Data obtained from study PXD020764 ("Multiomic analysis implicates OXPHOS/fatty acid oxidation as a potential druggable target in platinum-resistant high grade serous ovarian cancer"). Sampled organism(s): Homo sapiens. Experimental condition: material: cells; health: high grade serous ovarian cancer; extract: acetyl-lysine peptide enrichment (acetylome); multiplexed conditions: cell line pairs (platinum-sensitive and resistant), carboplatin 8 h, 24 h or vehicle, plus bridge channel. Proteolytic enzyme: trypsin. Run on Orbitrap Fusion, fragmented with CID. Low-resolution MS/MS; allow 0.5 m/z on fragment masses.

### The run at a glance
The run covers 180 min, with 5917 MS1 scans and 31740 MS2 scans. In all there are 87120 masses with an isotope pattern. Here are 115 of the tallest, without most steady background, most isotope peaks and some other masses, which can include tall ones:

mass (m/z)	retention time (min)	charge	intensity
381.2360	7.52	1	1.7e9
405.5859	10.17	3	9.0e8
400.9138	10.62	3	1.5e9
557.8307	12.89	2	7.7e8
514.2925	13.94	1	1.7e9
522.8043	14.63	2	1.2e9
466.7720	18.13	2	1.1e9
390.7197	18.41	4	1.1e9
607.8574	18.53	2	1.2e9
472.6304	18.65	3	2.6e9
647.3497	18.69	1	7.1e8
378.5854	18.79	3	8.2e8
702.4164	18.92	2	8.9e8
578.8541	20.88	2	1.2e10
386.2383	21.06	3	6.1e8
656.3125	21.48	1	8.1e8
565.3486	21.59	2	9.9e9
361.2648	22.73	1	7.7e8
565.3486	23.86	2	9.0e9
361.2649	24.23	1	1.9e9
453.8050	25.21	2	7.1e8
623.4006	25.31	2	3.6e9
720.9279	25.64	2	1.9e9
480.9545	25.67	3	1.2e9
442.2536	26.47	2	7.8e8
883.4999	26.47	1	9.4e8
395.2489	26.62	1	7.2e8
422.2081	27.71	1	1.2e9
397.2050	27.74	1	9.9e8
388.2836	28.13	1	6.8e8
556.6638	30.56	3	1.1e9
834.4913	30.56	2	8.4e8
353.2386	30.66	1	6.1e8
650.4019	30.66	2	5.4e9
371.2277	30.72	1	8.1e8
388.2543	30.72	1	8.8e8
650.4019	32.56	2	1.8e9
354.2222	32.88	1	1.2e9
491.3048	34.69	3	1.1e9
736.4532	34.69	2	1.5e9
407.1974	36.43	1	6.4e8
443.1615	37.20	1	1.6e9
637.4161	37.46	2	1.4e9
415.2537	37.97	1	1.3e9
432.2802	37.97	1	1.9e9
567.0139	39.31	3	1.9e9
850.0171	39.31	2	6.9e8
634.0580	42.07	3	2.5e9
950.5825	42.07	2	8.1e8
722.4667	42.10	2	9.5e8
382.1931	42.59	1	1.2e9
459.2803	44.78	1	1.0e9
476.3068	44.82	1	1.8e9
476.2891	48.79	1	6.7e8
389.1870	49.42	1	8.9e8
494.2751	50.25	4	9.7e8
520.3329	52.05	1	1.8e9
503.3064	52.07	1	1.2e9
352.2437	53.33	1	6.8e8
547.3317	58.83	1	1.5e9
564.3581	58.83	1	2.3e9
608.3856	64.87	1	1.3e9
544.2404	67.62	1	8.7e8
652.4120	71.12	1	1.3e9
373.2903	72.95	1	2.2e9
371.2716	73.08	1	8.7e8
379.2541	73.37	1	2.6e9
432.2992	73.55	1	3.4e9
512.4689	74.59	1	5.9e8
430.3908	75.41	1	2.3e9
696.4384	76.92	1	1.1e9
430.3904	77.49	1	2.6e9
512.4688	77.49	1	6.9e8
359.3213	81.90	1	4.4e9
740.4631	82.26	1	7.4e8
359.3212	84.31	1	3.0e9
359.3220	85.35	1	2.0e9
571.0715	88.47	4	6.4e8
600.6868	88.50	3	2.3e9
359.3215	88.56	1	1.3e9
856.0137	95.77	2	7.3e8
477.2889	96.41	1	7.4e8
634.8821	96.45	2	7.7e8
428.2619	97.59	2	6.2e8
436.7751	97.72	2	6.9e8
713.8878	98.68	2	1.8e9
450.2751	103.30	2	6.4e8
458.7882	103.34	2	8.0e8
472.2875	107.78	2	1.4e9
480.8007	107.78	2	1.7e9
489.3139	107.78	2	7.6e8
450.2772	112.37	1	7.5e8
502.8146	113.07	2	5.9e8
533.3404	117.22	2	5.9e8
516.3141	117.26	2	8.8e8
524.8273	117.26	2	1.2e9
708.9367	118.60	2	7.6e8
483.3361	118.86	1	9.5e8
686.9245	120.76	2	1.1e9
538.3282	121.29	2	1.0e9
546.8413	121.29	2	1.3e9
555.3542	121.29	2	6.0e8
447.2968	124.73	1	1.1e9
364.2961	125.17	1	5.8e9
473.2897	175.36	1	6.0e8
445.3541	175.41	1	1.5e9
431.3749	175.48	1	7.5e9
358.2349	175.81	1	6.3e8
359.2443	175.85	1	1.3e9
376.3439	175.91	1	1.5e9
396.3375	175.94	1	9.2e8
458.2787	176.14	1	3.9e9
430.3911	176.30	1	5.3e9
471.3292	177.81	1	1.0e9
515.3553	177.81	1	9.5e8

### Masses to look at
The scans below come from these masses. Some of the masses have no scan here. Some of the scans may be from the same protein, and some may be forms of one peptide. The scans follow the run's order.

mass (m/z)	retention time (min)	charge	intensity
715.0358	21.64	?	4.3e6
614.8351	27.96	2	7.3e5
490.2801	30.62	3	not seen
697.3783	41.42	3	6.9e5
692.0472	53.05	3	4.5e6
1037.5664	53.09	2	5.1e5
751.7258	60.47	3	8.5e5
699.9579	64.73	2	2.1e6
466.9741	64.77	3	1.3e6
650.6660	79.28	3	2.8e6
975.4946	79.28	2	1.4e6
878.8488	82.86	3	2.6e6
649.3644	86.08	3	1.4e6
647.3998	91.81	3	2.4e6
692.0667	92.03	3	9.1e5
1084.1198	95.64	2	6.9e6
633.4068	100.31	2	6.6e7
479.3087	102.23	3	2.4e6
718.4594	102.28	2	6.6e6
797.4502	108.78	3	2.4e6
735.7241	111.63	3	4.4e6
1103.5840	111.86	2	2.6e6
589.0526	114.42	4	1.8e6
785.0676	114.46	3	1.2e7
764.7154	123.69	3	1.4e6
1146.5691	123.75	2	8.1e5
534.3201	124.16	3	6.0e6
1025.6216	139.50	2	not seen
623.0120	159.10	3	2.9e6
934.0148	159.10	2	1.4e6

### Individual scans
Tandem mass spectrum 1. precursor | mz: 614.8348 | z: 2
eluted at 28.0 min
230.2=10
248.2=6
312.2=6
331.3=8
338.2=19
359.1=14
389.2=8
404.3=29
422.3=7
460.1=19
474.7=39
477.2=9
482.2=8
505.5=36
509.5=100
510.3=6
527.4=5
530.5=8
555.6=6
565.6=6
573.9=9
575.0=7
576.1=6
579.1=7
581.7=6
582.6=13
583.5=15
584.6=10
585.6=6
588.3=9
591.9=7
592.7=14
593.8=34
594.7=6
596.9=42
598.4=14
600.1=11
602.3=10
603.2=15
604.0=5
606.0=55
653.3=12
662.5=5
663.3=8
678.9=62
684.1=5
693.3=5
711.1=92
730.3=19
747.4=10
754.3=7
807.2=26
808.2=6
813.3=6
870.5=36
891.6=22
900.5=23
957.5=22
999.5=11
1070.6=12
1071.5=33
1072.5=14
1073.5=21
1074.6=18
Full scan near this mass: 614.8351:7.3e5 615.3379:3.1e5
Peak labels: 312.2 [y(3)-NH3], 359.1 [b(1)], 602.3 [b(3)], 606.0 [precursor-H2O^2+], 730.3 [b(4)], 813.3 [y(6)], 870.5 [y(7)], 900.5 [b(5)], 957.5 [b(6)]
Peptide call: [TMT6plex]-EGWQK[Acetyl]GPR, secure
From: DAZ-associated protein 1 (DAZAP1, Q96EP5)

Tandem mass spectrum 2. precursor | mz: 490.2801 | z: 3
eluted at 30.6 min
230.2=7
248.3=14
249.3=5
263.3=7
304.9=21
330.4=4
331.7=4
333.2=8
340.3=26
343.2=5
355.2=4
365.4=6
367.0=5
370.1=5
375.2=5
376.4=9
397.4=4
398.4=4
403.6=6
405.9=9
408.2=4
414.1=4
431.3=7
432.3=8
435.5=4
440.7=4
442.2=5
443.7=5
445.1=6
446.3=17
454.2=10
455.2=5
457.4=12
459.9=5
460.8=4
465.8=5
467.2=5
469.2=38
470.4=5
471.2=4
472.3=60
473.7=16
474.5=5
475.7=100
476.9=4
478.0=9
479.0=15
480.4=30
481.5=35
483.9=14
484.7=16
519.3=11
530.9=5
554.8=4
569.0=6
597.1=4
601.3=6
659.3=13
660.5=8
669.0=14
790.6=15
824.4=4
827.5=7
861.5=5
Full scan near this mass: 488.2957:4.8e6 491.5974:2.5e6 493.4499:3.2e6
Peak labels: 304.9 [b(3)^2+], 330.4 [y(6)^2+], 333.2 [y(3)], 340.3 [b(4)^2+], 376.4 [y(10)^3+], 405.9 [b(5)^2+], 431.3 [y(8)^2+], 432.3 [y(4)], 472.3 [y(5)-NH3], 480.4 [b(2)], 484.7 [precursor-H2O^3+], 519.3 [b(7)^2+], 659.3 [y(6)], 790.6 [y(7)], 861.5 [y(8)]
Peptide call: [TMT6plex]-LHQAMK[Acetyl]GVGTR, secure
From: Annexin A1 (ANXA1, P04083)

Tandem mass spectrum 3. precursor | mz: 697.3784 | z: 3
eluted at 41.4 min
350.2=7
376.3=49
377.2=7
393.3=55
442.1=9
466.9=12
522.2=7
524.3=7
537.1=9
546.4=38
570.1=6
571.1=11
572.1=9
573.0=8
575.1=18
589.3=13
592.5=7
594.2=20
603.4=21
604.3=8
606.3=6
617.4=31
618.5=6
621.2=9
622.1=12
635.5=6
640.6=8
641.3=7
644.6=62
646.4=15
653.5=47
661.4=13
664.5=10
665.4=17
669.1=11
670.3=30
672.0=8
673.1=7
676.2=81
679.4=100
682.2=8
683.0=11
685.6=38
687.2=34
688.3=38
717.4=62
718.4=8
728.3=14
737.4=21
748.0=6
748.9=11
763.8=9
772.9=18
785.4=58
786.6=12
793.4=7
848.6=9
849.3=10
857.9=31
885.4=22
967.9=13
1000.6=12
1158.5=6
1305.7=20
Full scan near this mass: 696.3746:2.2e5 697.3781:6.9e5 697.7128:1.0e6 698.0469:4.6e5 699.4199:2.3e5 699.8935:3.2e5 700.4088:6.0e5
Peak labels: 376.3 [y(1)], 377.2 [y(1) iso1], 393.3 [y(5)^2+], 466.9 [y(6)^2+], 522.2 [b(9)^2+], 524.3 [y(7)^2+], 546.4 [y(2)], 575.1 [y(8)^2+], 603.4 [y(9)^2+], 617.4 [y(3)], 618.5 [y(3) iso1], 644.6 [b(11)-H2O^2+], 646.4 [b(4)], 653.5 [b(11)^2+], 687.2 [y(11)^2+], 688.3 [y(4)], 717.4 [b(5)], 718.4 [b(5) iso1], 728.3 [b(13)-H2O^2+], 737.4 [b(13)^2+], 772.9 [b(14)^2+], 785.4 [y(5)], 786.6 [y(5) iso1], 857.9 [b(15)^2+], 885.4 [b(7)], 1158.5 [b(10)], 1305.7 [b(11)]
Peptide call: [TMT6plex]-EVSTAPAGTDM[Oxidation]PAAK[Acetyl]K[TMT6plex], secure
From: Polycomb protein EED (EED, O75530)

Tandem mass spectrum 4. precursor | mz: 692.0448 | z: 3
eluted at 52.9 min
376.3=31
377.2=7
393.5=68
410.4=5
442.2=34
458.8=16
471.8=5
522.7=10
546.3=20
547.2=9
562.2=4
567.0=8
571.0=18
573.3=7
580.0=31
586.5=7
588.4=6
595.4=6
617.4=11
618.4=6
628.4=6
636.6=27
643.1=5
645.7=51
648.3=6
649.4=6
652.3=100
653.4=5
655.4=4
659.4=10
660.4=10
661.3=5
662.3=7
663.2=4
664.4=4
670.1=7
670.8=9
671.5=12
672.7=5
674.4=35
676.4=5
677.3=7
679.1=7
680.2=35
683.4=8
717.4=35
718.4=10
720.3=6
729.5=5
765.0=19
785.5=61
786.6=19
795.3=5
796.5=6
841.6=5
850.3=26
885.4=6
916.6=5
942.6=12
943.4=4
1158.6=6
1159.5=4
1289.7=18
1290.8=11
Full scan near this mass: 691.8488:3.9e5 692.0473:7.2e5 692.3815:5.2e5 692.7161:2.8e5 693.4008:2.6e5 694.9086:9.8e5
Against scan 3, the neutral mass is about 16.00 Da lighter. The peaks in common include scan 3's b(7), b(9)^2+, b(10), y(1), y(2), y(3), y(5) and y(5)^2+. Moved by the same mass, divided by the ion's charge: that scan's b(11) to 1289.7, b(11)^2+ to 645.7, b(13)^2+ to 729.5, b(14)^2+ to 765.0, y(6)^2+ to 458.8.
Peak labels: 376.3 [y(1)], 377.2 [y(1) iso1], 393.5 [y(5)^2+], 458.8 [y(6)^2+], 471.8 [b(8)^2+], 522.7 [b(9)^2+], 546.3 [y(2)], 547.2 [y(2) iso1], 567.0 [y(8)^2+], 571.0 [b(10)-H2O^2+], 580.0 [b(10)^2+], 595.4 [y(9)^2+], 617.4 [y(3)], 628.4 [b(4)-H2O], 636.6 [b(11)-H2O^2+], 645.7 [b(11)^2+], 671.5 [y(4)-NH3], 717.4 [b(5)], 718.4 [b(5) iso1], 729.5 [b(13)^2+], 765.0 [b(14)^2+], 785.5 [y(5)], 786.6 [y(5) iso1], 796.5 [b(6)-H2O], 885.4 [b(7)], 916.6 [y(6)], 942.6 [b(8)], 943.4 [b(8) iso1], 1158.6 [b(10)], 1159.5 [b(10) iso1], 1289.7 [b(11)], 1290.8 [b(11) iso1]
Peptide call: [TMT6plex]-EVSTAPAGTDMPAAK[Acetyl]K[TMT6plex], secure
From: Polycomb protein EED (EED, O75530)

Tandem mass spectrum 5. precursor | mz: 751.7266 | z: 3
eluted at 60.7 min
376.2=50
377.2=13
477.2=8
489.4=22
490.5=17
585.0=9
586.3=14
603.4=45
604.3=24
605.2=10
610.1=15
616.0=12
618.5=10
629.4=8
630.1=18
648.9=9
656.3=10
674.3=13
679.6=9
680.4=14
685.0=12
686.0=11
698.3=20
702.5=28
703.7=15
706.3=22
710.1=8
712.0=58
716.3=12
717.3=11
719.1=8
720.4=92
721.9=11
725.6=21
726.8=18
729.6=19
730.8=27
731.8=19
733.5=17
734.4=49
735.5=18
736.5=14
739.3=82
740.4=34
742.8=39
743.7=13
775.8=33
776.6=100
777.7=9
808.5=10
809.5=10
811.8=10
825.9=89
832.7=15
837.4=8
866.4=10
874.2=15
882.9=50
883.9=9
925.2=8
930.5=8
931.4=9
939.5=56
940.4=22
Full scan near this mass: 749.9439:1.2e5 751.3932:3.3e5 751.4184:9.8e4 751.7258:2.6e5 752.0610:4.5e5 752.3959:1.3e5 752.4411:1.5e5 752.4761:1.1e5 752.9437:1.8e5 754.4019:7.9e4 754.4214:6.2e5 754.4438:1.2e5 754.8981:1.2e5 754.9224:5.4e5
Peak labels: no ion series assigned
Peptide call: no reliable match

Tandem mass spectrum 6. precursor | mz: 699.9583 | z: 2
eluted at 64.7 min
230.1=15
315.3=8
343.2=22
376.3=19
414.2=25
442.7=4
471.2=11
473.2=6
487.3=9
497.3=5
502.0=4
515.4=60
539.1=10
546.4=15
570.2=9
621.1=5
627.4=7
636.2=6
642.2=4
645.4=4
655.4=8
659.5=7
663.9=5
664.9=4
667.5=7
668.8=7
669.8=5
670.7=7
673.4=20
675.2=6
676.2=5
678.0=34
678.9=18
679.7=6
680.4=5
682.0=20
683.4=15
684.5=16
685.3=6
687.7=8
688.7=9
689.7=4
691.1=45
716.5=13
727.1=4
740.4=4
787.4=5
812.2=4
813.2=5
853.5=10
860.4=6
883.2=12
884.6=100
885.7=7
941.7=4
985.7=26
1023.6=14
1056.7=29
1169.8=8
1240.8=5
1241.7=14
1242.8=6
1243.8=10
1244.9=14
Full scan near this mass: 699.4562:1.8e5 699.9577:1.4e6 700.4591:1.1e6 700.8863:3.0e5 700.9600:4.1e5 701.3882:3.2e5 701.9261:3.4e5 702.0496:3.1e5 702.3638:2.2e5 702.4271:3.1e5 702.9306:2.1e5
Peak labels: 315.3 [a(1)], 343.2 [b(1)], 376.3 [y(1)], 414.2 [b(2)], 442.7 [y(6)^2+], 487.3 [a(3)], 497.3 [b(3)-H2O], 515.4 [b(3)], 546.4 [y(2)], 655.4 [a(5)], 659.5 [y(3)], 683.4 [b(5)], 691.1 [precursor-H2O^2+], 716.5 [y(4)], 740.4 [b(6)], 853.5 [b(7)], 884.6 [y(6)], 885.7 [y(6) iso1], 985.7 [y(7)], 1023.6 [b(8)], 1056.7 [y(8)]
Peptide call: [TMT6plex]-LATPAGLK[Acetyl]K[TMT6plex], secure
From: DNA polymerase delta subunit 3 (POLD3, Q15054)

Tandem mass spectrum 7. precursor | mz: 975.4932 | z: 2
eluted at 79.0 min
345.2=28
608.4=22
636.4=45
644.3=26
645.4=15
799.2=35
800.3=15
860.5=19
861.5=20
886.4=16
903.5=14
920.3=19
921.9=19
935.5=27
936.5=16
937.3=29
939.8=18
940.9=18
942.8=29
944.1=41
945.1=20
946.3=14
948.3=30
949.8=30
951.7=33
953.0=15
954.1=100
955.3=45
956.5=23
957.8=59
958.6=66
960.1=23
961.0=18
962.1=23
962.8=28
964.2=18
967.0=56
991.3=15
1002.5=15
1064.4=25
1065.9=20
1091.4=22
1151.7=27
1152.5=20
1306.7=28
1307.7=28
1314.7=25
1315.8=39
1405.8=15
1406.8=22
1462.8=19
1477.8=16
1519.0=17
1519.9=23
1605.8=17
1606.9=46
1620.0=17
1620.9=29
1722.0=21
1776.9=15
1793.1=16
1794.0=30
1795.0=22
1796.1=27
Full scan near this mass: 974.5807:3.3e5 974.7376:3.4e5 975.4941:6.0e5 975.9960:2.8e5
Peak labels: 345.2 [y(2)], 608.4 [a(4)], 636.4 [b(4)], 644.3 [y(5)], 645.4 [y(5) iso1], 860.5 [y(7)], 886.4 [b(6)], 1064.4 [y(9)], 1306.7 [b(10)], 1307.7 [b(10) iso1], 1314.7 [y(11)], 1405.8 [b(11)], 1605.8 [b(13)]
Peptide call: [TMT6plex]-TTGFYSGFSEVAEK[Acetyl]R, secure
From: AT-rich interactive domain-containing protein 4B (ARID4B, Q4LE39)

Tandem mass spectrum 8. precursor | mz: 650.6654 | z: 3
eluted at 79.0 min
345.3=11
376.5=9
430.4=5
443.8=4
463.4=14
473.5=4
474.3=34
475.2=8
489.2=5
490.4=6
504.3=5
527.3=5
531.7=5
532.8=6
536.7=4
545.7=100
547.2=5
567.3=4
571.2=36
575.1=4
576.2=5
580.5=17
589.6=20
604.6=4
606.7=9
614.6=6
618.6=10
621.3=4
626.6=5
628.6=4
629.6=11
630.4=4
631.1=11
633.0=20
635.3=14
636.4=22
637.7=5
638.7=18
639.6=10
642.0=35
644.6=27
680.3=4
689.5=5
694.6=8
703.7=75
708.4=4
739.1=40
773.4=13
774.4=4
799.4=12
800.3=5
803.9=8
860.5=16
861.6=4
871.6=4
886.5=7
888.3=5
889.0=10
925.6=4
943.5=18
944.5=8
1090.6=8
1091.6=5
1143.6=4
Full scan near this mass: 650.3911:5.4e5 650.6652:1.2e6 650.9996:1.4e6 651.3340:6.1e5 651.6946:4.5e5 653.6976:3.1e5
Same neutral mass as scan 7, in a different charge state and at about the same time. The peaks in common include that scan's b(4), b(6), y(2), y(5) and y(7).
Peak labels: 345.3 [y(2)], 463.4 [b(7)-H2O^2+], 474.3 [y(3)], 475.2 [y(3) iso1], 489.2 [b(3)], 504.3 [y(8)^2+], 527.3 [y(4)-H2O], 532.8 [y(9)^2+], 545.7 [b(8)^2+ or y(4)], 580.5 [b(9)-H2O^2+], 589.6 [b(9)^2+], 636.4 [b(4)], 644.6 [y(5)], 703.7 [b(11)^2+], 739.1 [b(12)^2+], 773.4 [y(6)], 774.4 [y(6) iso1], 799.4 [b(5)], 800.3 [b(5) iso1], 860.5 [y(7)], 861.6 [y(7) iso1], 886.5 [b(6)], 943.5 [b(7)], 944.5 [b(7) iso1], 1090.6 [b(8)], 1091.6 [b(8) iso1]
Peptide call: [TMT6plex]-TTGFYSGFSEVAEK[Acetyl]R, secure
From: AT-rich interactive domain-containing protein 4B (ARID4B, Q4LE39)

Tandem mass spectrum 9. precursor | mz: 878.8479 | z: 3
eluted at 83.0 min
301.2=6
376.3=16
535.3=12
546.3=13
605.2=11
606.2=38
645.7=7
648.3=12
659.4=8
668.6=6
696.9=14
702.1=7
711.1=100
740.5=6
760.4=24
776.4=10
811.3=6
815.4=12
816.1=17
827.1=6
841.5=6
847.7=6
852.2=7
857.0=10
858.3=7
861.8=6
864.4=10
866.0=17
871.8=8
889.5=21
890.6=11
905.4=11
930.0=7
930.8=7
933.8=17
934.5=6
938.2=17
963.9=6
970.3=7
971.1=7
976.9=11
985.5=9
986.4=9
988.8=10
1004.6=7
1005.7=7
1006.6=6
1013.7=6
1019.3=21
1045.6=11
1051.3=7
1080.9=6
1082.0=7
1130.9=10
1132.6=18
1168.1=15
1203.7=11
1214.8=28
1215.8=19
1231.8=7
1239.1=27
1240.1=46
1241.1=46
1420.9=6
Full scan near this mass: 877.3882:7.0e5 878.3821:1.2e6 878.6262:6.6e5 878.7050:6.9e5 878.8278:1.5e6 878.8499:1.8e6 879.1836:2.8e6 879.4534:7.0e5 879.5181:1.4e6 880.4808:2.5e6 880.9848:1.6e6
Peak labels: 301.2 [b(1)], 376.3 [y(1)], 535.3 [b(3)], 546.3 [y(2)], 648.3 [b(4)], 659.4 [y(3)], 702.1 [b(9)-H2O^2+], 711.1 [b(9)^2+], 760.4 [y(4)], 776.4 [b(5)], 816.1 [b(11)^2+], 857.0 [y(11)-NH3^2+ or y(11)-H2O^2+], 864.4 [b(12)-H2O^2+], 889.5 [y(5)], 890.6 [y(5) iso1], 905.4 [b(6)], 938.2 [b(13)^2+], 988.8 [b(14)^2+], 1004.6 [y(6)], 1132.6 [y(15)^2+], 1168.1 [y(16)^2+], 1214.8 [y(8)], 1215.8 [y(8) iso1], 1420.9 [b(9)]
Peptide call: [TMT6plex]-AAYLQETGK[TMT6plex]PLDETLK[Acetyl]K[TMT6plex], secure
From: Annexin A1 (ANXA1, P04083)

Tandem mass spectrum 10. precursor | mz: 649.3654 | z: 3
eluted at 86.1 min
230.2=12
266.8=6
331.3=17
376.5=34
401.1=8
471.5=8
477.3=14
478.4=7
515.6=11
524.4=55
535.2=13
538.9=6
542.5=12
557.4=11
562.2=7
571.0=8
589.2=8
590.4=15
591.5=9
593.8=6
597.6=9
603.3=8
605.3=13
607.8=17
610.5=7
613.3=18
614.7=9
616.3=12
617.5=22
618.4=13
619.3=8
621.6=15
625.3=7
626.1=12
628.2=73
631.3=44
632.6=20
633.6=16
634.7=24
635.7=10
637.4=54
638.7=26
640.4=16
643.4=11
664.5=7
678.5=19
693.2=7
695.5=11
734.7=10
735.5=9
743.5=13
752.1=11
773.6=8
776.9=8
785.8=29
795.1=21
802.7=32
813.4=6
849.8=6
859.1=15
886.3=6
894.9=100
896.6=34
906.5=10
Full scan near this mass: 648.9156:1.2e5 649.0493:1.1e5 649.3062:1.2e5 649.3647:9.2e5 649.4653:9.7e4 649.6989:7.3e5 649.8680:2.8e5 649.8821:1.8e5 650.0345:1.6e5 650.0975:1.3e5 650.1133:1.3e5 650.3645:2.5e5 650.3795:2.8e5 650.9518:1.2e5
Peak labels: 266.8 [y(2)^2+], 331.3 [y(3)^2+], 376.5 [y(1)], 557.4 [b(3)], 695.5 [y(8)^2+], 743.5 [b(4)], 752.1 [y(9)^2+], 773.6 [y(4)-NH3], 776.9 [b(10)-H2O^2+], 785.8 [b(10)^2+], 802.7 [y(10)^2+], 906.5 [b(5)]
Peptide call: [TMT6plex]-LTLWYYSEERK[TMT6plex], secure
From: Extended synaptotagmin-1 (ESYT1, Q9BSJ8)

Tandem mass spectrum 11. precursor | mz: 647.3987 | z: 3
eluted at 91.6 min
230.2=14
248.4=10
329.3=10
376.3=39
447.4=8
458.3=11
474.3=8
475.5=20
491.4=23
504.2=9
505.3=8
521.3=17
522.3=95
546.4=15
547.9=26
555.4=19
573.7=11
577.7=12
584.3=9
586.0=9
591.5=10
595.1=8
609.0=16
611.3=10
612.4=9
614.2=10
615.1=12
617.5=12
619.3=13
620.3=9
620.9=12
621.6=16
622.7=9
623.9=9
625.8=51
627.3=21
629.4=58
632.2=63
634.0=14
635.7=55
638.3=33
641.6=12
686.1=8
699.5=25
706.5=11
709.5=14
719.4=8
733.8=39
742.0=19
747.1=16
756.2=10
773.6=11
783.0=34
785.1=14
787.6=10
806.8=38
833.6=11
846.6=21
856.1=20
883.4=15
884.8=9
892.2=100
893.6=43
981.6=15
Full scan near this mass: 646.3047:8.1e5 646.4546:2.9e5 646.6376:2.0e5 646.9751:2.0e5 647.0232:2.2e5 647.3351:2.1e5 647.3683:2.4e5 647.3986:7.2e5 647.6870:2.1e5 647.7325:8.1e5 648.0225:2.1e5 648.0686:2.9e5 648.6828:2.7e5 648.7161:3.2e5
Peak labels: 329.3 [b(1)], 376.3 [y(1)], 458.3 [b(2)-H2O or y(2)-NH3], 475.5 [y(2)], 491.4 [y(7)^2+], 522.3 [b(12)^3+], 547.9 [y(8)^2+], 591.5 [b(3)], 625.8 [y(9)^2+], 641.6 [precursor-H2O^3+], 733.8 [b(11)^2+], 783.0 [b(12)^2+], 806.8 [y(12)^2+], 846.6 [b(5)], 981.6 [y(7)]
Peptide call: [TMT6plex]-VFDVRLNGHVVVK[TMT6plex], favoured or [TMT6plex]-DIQSLPRNAALRK[TMT6plex], outside chance
From: Malectin (MLEC, Q14165), if the peptide is right

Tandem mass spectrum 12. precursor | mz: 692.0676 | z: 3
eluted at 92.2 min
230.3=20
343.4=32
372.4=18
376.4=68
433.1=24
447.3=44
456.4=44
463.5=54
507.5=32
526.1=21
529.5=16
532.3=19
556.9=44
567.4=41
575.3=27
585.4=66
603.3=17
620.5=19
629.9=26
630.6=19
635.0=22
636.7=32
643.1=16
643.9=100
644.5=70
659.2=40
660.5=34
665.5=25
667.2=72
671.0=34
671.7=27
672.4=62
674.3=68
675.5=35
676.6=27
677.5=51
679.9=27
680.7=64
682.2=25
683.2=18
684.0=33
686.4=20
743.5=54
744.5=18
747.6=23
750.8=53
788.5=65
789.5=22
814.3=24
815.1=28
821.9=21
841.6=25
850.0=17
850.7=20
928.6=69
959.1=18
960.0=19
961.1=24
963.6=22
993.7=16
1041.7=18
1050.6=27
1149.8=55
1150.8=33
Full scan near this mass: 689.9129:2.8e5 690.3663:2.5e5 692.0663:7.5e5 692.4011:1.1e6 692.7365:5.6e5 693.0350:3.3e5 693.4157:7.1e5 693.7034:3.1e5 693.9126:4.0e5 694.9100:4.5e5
Peak labels: 376.4 [y(1)], 447.3 [y(2)], 463.5 [y(6)^2+], 526.1 [b(7)^2+], 529.5 [b(2)], 575.3 [y(3) or b(8)^2+], 635.0 [b(9)-H2O^2+], 643.9 [b(9)^2+], 686.4 [precursor-H2O^3+], 750.8 [b(11)^2+], 788.5 [y(5)], 789.5 [y(5) iso1], 850.0 [b(13)^2+], 993.7 [b(6)], 1050.6 [b(7)], 1149.8 [b(8)], 1150.8 [b(8) iso1]
Peptide call: [TMT6plex]-WLSYTLGVHVNQAK[TMT6plex], secure
From: DNA polymerase delta subunit 3 (POLD3, Q15054)

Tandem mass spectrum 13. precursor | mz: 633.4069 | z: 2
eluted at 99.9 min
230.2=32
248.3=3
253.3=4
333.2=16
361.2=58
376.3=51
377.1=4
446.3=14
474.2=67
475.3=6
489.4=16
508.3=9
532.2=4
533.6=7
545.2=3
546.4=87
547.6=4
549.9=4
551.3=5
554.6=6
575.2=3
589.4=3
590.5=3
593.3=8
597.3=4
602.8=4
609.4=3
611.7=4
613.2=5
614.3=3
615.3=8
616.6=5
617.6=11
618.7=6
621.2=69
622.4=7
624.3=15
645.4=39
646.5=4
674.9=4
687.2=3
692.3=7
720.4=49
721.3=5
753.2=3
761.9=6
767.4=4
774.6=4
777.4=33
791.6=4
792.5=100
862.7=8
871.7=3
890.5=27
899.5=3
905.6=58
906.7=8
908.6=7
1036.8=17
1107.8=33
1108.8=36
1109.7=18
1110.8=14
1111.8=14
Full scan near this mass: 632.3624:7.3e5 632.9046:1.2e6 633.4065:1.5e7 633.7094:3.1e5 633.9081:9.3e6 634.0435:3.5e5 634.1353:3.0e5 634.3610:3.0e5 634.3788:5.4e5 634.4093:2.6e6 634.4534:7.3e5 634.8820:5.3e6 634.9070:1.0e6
Peak labels: 333.2 [a(1)], 361.2 [b(1)], 376.3 [y(1)], 377.1 [y(1) iso1], 446.3 [a(2)], 474.2 [b(2)], 475.3 [b(2) iso1], 489.4 [y(2)], 546.4 [y(3)], 593.3 [a(3)], 624.3 [precursor-H2O^2+], 645.4 [y(4)], 646.5 [y(4) iso1], 720.4 [b(4)], 721.3 [b(4) iso1], 777.4 [b(5)], 792.5 [y(5)], 890.5 [b(6)], 905.6 [y(6)], 906.7 [y(6) iso1]
Peptide call: [TMT6plex]-MIFVGIK[TMT6plex], secure
From: Cytochrome c (CYCS, P99999)

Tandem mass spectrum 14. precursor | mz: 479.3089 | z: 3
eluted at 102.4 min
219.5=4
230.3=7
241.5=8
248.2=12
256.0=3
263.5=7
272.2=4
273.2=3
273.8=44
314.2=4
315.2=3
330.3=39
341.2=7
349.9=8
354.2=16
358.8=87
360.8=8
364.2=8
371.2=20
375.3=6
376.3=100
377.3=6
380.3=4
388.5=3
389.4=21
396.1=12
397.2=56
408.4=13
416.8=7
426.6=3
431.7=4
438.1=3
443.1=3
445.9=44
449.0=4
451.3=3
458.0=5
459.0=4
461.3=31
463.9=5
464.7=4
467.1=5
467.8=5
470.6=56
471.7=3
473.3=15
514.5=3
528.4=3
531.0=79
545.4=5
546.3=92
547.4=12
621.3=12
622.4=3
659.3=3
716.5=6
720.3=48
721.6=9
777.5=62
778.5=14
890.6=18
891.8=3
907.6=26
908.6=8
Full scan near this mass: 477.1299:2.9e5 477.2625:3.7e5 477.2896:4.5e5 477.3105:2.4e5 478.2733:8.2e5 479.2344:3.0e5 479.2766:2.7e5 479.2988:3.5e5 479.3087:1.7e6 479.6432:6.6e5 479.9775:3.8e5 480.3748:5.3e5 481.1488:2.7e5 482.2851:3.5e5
Compared with scan 13, this peptide measures about 170.11 Da heavier. Recurring here: scan 13's b(4), b(5), b(6) and y(1). Shifted by that mass: scan 13's y(2) to 659.3 (y(3) here), y(3) to 716.5 (y(4) here).
Peak labels: 273.8 [y(2)^2+], 330.3 [y(3)^2+], 358.8 [y(4)^2+], 376.3 [y(1)], 377.3 [y(1) iso1], 389.4 [b(5)^2+], 408.4 [y(5)^2+], 445.9 [b(6)^2+], 528.4 [y(2)-H2O], 531.0 [b(7)^2+], 546.3 [y(2)], 547.4 [y(2) iso1], 621.3 [b(3)], 622.4 [b(3) iso1], 659.3 [y(3)], 716.5 [y(4)], 720.3 [b(4)], 777.5 [b(5)], 778.5 [b(5) iso1], 890.6 [b(6)], 891.8 [b(6) iso1]
Peptide call: [TMT6plex]-MIFVGIK[Acetyl]K[TMT6plex], secure
From: Cytochrome c (CYCS, P99999)

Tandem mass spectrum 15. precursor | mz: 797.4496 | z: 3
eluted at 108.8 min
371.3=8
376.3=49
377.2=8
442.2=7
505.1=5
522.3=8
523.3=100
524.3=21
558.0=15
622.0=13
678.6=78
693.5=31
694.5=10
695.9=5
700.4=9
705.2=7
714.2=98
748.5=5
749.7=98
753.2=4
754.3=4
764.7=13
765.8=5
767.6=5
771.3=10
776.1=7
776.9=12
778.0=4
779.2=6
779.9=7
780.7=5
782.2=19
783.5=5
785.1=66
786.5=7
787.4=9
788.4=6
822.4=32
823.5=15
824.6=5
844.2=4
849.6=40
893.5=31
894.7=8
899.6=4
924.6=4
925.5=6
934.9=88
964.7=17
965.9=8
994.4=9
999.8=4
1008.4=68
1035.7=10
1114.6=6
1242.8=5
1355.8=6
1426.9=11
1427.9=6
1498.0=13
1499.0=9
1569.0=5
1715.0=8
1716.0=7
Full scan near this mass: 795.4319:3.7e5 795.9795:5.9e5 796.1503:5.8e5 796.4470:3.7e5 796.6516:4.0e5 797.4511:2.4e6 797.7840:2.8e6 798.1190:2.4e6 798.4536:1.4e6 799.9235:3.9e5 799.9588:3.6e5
Peak labels: 376.3 [y(1)], 377.2 [y(1) iso1], 523.3 [y(2)], 524.3 [y(2) iso1], 558.0 [b(8)^2+], 622.0 [b(9)^2+], 678.6 [b(10)^2+], 693.5 [y(3)], 694.5 [y(3) iso1], 700.4 [b(4)], 705.2 [b(11)-H2O^2+], 714.2 [b(11)^2+], 749.7 [b(12)^2+], 776.1 [b(13)-H2O^2+], 785.1 [b(13)^2+], 787.4 [b(5)], 822.4 [y(4)], 823.5 [y(4) iso1], 849.6 [b(14)^2+], 893.5 [y(5)], 925.5 [b(15)-H2O^2+], 934.9 [b(15)^2+], 964.7 [y(6)], 1008.4 [b(16)^2+], 1035.7 [y(7)], 1114.6 [b(8)], 1242.8 [b(9)], 1355.8 [b(10)], 1426.9 [b(11)], 1427.9 [b(11) iso1], 1498.0 [b(12)], 1499.0 [b(12) iso1], 1569.0 [b(13)]
Peptide call: [TMT6plex]-IEDLSQQAQLAAAEK[Acetyl]FK[TMT6plex], secure
From: Nascent polypeptide-associated complex subunit alpha (NACA, Q13765)

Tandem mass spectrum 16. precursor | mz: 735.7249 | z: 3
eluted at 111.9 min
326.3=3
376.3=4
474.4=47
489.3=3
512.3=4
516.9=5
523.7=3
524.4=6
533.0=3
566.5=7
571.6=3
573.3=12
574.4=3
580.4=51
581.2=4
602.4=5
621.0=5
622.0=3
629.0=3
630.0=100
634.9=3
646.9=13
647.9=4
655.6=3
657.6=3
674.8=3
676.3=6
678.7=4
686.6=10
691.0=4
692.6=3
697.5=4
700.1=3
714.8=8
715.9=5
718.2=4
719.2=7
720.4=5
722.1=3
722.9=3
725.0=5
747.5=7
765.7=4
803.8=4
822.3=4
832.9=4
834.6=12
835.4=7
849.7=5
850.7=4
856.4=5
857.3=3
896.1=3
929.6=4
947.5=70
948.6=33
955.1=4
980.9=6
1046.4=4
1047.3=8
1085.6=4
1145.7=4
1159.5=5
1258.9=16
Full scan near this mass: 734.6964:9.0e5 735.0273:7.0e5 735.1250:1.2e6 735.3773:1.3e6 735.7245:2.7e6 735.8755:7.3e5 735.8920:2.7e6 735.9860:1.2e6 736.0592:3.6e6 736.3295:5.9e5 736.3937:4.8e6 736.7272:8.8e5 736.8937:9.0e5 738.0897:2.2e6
Peak labels: 474.4 [y(8)^2+], 580.4 [y(10)^2+ or b(8)^2+], 630.0 [b(9)^2+], 676.3 [b(3)], 678.7 [b(10)^2+], 686.6 [y(12)^2+], 747.5 [b(4)], 834.6 [b(5)], 835.4 [b(5) iso1], 947.5 [y(8)], 948.6 [y(8) iso1], 1258.9 [b(9)]
Peptide call: [TMT6plex]-LYK[Acetyl]ASPDLVPMGEWTAR, secure
From: AP-2 complex subunit alpha-1 (AP2A1, O95782)

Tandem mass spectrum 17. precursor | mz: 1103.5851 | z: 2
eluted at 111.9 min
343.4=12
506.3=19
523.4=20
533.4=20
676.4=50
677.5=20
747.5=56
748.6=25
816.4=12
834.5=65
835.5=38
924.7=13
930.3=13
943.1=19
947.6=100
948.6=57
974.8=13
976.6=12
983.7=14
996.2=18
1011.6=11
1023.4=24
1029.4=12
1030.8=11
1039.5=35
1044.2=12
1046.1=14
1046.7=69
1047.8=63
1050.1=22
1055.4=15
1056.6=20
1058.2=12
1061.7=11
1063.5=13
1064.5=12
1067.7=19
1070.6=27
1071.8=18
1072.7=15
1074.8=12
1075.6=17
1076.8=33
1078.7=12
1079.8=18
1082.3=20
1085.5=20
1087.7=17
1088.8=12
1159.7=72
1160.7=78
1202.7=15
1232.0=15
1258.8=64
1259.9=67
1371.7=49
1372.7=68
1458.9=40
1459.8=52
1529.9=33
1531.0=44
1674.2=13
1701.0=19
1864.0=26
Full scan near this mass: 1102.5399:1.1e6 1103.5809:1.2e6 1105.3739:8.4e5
Peak labels: 343.4 [b(1)], 506.3 [b(2)], 533.4 [y(4)], 676.4 [b(3)], 677.5 [b(3) iso1], 747.5 [b(4)], 748.6 [b(4) iso1], 816.4 [b(5)-H2O], 834.5 [b(5)], 835.5 [b(5) iso1], 930.3 [b(14)^2+ or y(8)-NH3], 947.6 [y(8)], 948.6 [y(8) iso1], 1046.7 [y(9) or b(7)], 1159.7 [y(10)], 1258.8 [b(9)], 1371.7 [y(12)], 1458.9 [y(13)], 1529.9 [y(14)]
Peptide call: [TMT6plex]-LYK[Acetyl]ASPDLVPMGEWTAR as its M+1 isotope, secure
From: AP-2 complex subunit alpha-1 (AP2A1, O95782)

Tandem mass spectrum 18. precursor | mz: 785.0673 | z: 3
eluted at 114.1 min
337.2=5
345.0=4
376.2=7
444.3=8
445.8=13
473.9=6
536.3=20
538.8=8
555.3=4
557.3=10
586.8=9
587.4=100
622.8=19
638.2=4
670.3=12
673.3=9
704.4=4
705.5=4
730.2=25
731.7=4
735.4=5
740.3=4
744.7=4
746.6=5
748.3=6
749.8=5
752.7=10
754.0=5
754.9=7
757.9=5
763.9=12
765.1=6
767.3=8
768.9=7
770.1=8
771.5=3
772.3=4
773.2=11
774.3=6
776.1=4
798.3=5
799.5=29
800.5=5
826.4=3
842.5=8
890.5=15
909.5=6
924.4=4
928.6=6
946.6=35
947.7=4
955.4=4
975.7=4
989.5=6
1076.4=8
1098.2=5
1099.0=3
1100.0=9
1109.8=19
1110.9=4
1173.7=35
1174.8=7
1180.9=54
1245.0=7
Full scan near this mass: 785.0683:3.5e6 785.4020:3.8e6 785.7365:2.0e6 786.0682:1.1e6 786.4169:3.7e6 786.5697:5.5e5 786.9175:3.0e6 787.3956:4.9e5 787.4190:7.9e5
Peak labels: 345.0 [b(1)], 376.2 [y(1)], 444.3 [b(2)], 445.8 [y(5)^2+], 536.3 [y(2)], 555.3 [b(7)^2+], 557.3 [b(3)], 587.4 [y(7)^2+], 622.8 [y(8)^2+], 670.3 [b(4)], 673.3 [y(3)], 704.4 [y(9)^2+], 730.2 [y(4)], 799.5 [b(5)], 800.5 [b(5) iso1], 842.5 [y(11)^2+], 890.5 [y(5)], 909.5 [b(13)^2+], 928.6 [b(6)-H2O], 946.6 [b(6)], 947.7 [b(6) iso1], 955.4 [y(13)^2+], 989.5 [b(14)^2+], 1076.4 [y(6)], 1109.8 [b(7)], 1110.9 [b(7) iso1], 1173.7 [y(7)], 1174.8 [y(7) iso1], 1180.9 [b(8)]
Peptide call: [TMT6plex]-DVLIEFYAPWC[Carbamidomethyl]GHC[Carbamidomethyl]K[TMT6plex], secure
From: Protein disulfide-isomerase A3 (PDIA3, P30101) (or a close relative)

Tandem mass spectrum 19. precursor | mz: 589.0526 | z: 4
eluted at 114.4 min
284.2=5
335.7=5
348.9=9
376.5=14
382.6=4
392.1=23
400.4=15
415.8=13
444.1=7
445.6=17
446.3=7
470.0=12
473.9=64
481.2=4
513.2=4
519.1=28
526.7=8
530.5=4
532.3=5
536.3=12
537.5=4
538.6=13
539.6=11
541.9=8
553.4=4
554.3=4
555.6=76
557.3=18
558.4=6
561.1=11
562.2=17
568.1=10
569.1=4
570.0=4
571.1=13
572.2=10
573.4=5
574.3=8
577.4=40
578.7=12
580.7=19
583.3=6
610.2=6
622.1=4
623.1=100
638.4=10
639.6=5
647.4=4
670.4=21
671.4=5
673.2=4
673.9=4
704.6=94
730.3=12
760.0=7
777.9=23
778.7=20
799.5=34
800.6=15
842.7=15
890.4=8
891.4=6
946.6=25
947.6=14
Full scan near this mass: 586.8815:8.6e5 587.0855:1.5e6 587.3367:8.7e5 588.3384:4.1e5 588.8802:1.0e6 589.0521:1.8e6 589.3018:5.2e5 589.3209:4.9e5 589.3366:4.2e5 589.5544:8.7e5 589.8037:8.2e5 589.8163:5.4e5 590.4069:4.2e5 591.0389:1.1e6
The same neutral mass as scan 18, at another charge and at about the same time. Shared peaks include that scan's b(6), b(7)^2+, y(2), y(4), y(5), y(8)^2+, y(9)^2+ and y(11)^2+.
Peak labels: 392.1 [y(7)^3+], 415.8 [y(8)^3+], 470.0 [y(9)^3+], 473.9 [b(6)^2+], 536.3 [y(2)], 555.6 [b(7)^2+], 557.3 [b(3)], 558.4 [b(3) iso1], 562.2 [y(11)^3+], 623.1 [y(8)^2+], 670.4 [b(4) or y(14)^3+], 704.6 [y(9)^2+], 730.3 [y(4)], 777.9 [y(10)^2+], 799.5 [b(5)], 800.6 [b(5) iso1], 842.7 [y(11)^2+], 890.4 [y(5)], 946.6 [b(6)], 947.6 [b(6) iso1]
Peptide call: [TMT6plex]-DVLIEFYAPWC[Carbamidomethyl]GHC[Carbamidomethyl]K[TMT6plex], secure
From: Protein disulfide-isomerase A3 (PDIA3, P30101) (or a close relative)

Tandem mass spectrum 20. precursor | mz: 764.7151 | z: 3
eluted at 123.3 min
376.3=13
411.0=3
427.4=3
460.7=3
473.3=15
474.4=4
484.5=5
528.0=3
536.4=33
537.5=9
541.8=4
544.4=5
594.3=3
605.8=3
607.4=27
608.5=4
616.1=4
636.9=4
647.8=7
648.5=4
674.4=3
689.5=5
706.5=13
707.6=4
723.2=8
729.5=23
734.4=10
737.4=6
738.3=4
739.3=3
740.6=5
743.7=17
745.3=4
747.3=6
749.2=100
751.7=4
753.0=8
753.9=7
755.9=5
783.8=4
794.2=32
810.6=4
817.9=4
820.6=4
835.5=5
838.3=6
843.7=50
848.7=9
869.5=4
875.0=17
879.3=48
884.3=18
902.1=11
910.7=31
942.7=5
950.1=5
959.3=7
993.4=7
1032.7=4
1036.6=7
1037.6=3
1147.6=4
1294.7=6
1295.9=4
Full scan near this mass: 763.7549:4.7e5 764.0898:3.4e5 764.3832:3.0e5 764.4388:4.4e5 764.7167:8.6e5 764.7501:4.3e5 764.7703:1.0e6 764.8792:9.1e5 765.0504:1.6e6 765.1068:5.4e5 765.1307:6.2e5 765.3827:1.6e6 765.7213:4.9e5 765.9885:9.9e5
Peak labels: 376.3 [y(1)], 536.4 [y(2)], 537.5 [y(2) iso1], 607.4 [y(3)], 608.5 [y(3) iso1], 706.5 [y(4) or b(4)], 729.5 [b(9)^2+], 794.2 [y(10)^2+ or b(10)^2+], 835.5 [y(5)], 843.7 [b(11)^2+], 869.5 [b(5)], 879.3 [b(12)^2+], 1032.7 [b(6)], 1147.6 [b(7)], 1294.7 [b(8)], 1295.9 [b(8) iso1]
Peptide call: [TMT6plex]-SFLEYYDFYEVAC[Carbamidomethyl]K[TMT6plex], secure
From: Ubiquitin-conjugating enzyme E2 Z (UBE2Z, Q9H832)

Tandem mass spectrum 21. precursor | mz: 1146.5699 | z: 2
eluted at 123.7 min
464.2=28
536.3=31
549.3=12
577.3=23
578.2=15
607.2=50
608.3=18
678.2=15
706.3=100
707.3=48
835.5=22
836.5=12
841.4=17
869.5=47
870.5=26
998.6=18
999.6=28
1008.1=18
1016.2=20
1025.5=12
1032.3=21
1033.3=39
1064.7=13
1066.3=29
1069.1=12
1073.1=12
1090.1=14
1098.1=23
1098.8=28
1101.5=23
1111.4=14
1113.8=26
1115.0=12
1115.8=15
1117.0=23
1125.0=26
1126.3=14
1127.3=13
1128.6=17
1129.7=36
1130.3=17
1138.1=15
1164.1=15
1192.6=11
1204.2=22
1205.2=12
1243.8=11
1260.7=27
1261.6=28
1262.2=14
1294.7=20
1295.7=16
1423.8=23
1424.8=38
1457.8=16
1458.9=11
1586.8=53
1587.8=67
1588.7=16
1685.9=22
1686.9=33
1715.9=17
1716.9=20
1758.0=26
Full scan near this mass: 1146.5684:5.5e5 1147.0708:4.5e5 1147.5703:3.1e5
The same neutral mass as scan 20, at another charge and at about the same time. The peaks in common include scan 20's b(5), b(6), b(8), y(2), y(3) and y(5).
Peak labels: 464.2 [b(2)], 536.3 [y(2)], 549.3 [a(3)], 577.3 [b(3)], 607.2 [y(3)], 608.3 [y(3) iso1], 706.3 [b(4) or y(4)], 835.5 [y(5)], 836.5 [y(5) iso1], 841.4 [a(5)], 869.5 [b(5)], 870.5 [b(5) iso1], 998.6 [y(6)], 1032.3 [b(6)], 1128.6 [y(7)-NH3], 1129.7 [b(7)-H2O], 1260.7 [y(8)], 1294.7 [b(8)], 1295.7 [b(8) iso1], 1423.8 [y(9)], 1457.8 [b(9)], 1458.9 [b(9) iso1], 1586.8 [y(10)], 1685.9 [b(11)], 1715.9 [y(11)], 1716.9 [y(11) iso1]
Peptide call: [TMT6plex]-SFLEYYDFYEVAC[Carbamidomethyl]K[TMT6plex], secure
From: Ubiquitin-conjugating enzyme E2 Z (UBE2Z, Q9H832)

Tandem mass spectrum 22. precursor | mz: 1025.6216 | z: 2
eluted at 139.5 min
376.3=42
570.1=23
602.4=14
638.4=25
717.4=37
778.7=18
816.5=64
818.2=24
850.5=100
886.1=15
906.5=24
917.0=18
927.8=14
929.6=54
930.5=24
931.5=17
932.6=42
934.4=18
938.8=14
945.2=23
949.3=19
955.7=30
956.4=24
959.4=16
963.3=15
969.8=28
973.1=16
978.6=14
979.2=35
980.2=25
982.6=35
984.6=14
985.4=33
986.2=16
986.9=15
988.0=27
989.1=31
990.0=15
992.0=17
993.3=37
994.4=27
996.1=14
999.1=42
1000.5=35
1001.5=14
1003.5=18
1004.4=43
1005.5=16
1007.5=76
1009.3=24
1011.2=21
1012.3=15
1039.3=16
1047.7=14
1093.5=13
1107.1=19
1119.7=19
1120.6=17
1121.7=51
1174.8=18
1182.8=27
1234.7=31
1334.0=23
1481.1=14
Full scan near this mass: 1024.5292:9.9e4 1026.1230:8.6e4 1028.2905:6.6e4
Peak labels: 376.3 [y(1)], 638.4 [y(3)], 717.4 [b(4)], 816.5 [b(5)], 850.5 [y(5)], 929.6 [b(6)], 930.5 [b(6) iso1], 1121.7 [y(7)], 1182.8 [b(8)-H2O], 1234.7 [y(8)]
Peptide call: [TMT6plex]-NILFVITK[Acetyl]PDVYK[TMT6plex], secure
From: Nascent polypeptide-associated complex subunit alpha (NACA, Q13765) (or a close relative)

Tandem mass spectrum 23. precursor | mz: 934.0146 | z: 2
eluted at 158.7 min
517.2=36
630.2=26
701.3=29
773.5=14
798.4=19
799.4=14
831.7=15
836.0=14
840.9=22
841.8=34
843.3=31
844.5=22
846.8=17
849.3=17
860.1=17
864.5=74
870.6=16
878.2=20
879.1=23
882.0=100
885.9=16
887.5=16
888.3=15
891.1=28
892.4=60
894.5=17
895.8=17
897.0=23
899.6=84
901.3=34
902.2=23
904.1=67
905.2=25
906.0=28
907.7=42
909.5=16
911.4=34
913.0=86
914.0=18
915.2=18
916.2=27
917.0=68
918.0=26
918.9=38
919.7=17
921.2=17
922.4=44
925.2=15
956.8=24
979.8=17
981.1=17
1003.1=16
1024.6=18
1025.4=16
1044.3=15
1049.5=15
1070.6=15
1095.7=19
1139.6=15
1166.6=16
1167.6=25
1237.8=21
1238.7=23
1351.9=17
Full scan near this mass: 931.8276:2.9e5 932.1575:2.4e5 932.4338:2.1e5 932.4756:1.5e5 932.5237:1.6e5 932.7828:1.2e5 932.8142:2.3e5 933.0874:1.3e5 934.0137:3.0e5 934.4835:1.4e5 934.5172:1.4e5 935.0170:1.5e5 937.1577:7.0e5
Peak labels: 517.2 [b(3)], 630.2 [b(4)], 701.3 [b(5)], 798.4 [y(6)], 843.3 [b(7)], 844.5 [b(7) iso1], 911.4 [y(7)], 925.2 [precursor-H2O^2+], 1166.6 [y(10)]
Peptide call: [TMT6plex]-SAELAAALLSIYMER, probable
From: Extended synaptotagmin-1 (ESYT1, Q9BSJ8)

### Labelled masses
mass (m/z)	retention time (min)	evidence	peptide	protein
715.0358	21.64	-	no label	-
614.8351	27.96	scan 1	[TMT6plex]-EGWQK[Acetyl]GPR	DAZAP1
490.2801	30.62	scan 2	[TMT6plex]-LHQAMK[Acetyl]GVGTR	ANXA1
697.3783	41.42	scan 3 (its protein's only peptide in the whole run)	[TMT6plex]-EVSTAPAGTDM[Oxidation]PAAK[Acetyl]K[TMT6plex]	EED (rests on one peptide)
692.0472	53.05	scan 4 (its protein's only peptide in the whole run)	[TMT6plex]-EVSTAPAGTDMPAAK[Acetyl]K[TMT6plex]	EED (rests on one peptide)
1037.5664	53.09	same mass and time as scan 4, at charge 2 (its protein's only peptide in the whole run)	[TMT6plex]-EVSTAPAGTDMPAAK[Acetyl]K[TMT6plex]	EED (rests on one peptide)
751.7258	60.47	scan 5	no label	-
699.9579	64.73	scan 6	[TMT6plex]-LATPAGLK[Acetyl]K[TMT6plex]	POLD3
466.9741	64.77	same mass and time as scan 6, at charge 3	[TMT6plex]-LATPAGLK[Acetyl]K[TMT6plex]	POLD3
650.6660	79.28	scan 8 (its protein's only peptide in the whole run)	[TMT6plex]-TTGFYSGFSEVAEK[Acetyl]R	ARID4B (rests on one peptide)
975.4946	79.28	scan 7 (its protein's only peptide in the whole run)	[TMT6plex]-TTGFYSGFSEVAEK[Acetyl]R	ARID4B (rests on one peptide)
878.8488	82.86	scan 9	[TMT6plex]-AAYLQETGK[TMT6plex]PLDETLK[Acetyl]K[TMT6plex]	ANXA1
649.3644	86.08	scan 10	[TMT6plex]-LTLWYYSEERK[TMT6plex]	ESYT1
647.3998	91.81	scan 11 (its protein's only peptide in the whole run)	[TMT6plex]-VFDVRLNGHVVVK[TMT6plex] (uncertain)	MLEC, if the peptide is right (rests on one peptide)
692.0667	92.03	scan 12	[TMT6plex]-WLSYTLGVHVNQAK[TMT6plex]	POLD3
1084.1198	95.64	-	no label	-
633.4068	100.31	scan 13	[TMT6plex]-MIFVGIK[TMT6plex]	CYCS
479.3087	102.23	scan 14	[TMT6plex]-MIFVGIK[Acetyl]K[TMT6plex]	CYCS
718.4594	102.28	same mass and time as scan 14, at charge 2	[TMT6plex]-MIFVGIK[Acetyl]K[TMT6plex]	CYCS
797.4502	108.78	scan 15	[TMT6plex]-IEDLSQQAQLAAAEK[Acetyl]FK[TMT6plex]	NACA
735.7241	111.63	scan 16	[TMT6plex]-LYK[Acetyl]ASPDLVPMGEWTAR	AP2A1
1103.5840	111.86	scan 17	[TMT6plex]-LYK[Acetyl]ASPDLVPMGEWTAR as its M+1 isotope	AP2A1
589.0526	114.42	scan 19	[TMT6plex]-DVLIEFYAPWC[Carbamidomethyl]GHC[Carbamidomethyl]K[TMT6plex]	PDIA3 (or a close relative)
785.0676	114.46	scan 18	[TMT6plex]-DVLIEFYAPWC[Carbamidomethyl]GHC[Carbamidomethyl]K[TMT6plex]	PDIA3 (or a close relative)
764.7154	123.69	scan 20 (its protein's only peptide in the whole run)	[TMT6plex]-SFLEYYDFYEVAC[Carbamidomethyl]K[TMT6plex]	UBE2Z (rests on one peptide)
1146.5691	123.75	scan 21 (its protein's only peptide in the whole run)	[TMT6plex]-SFLEYYDFYEVAC[Carbamidomethyl]K[TMT6plex]	UBE2Z (rests on one peptide)
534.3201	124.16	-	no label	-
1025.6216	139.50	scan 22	[TMT6plex]-NILFVITK[Acetyl]PDVYK[TMT6plex]	NACA (or a close relative)
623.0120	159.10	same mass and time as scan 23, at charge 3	[TMT6plex]-SAELAAALLSIYMER	ESYT1
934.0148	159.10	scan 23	[TMT6plex]-SAELAAALLSIYMER	ESYT1

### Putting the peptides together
- Scans 2 and 9: 2 peptides of Annexin A1 (ANXA1, P04083). These scans cover residues 82-98 and 282-292 of its 346 residues.
- Scans 6 and 12: 2 peptides of DNA polymerase delta subunit 3 (POLD3, Q15054). These scans cover residues 25-38 and 275-283 of its 466 residues.
- Scans 10 and 23: 2 peptides of Extended synaptotagmin-1 (ESYT1, Q9BSJ8). These scans cover residues 792-806 and 977-987 of its 1104 residues.
- Scans 13 and 14: 2 peptides of Cytochrome c (CYCS, P99999). These scans cover residues 81-88 of its 105 residues.
- Scans 15 and 22: 2 peptides of Nascent polypeptide-associated complex subunit alpha (NACA, Q13765). These scans cover residues 101-113 and 128-144 of its 215 residues. 1 of the peptides could also come from a close relative.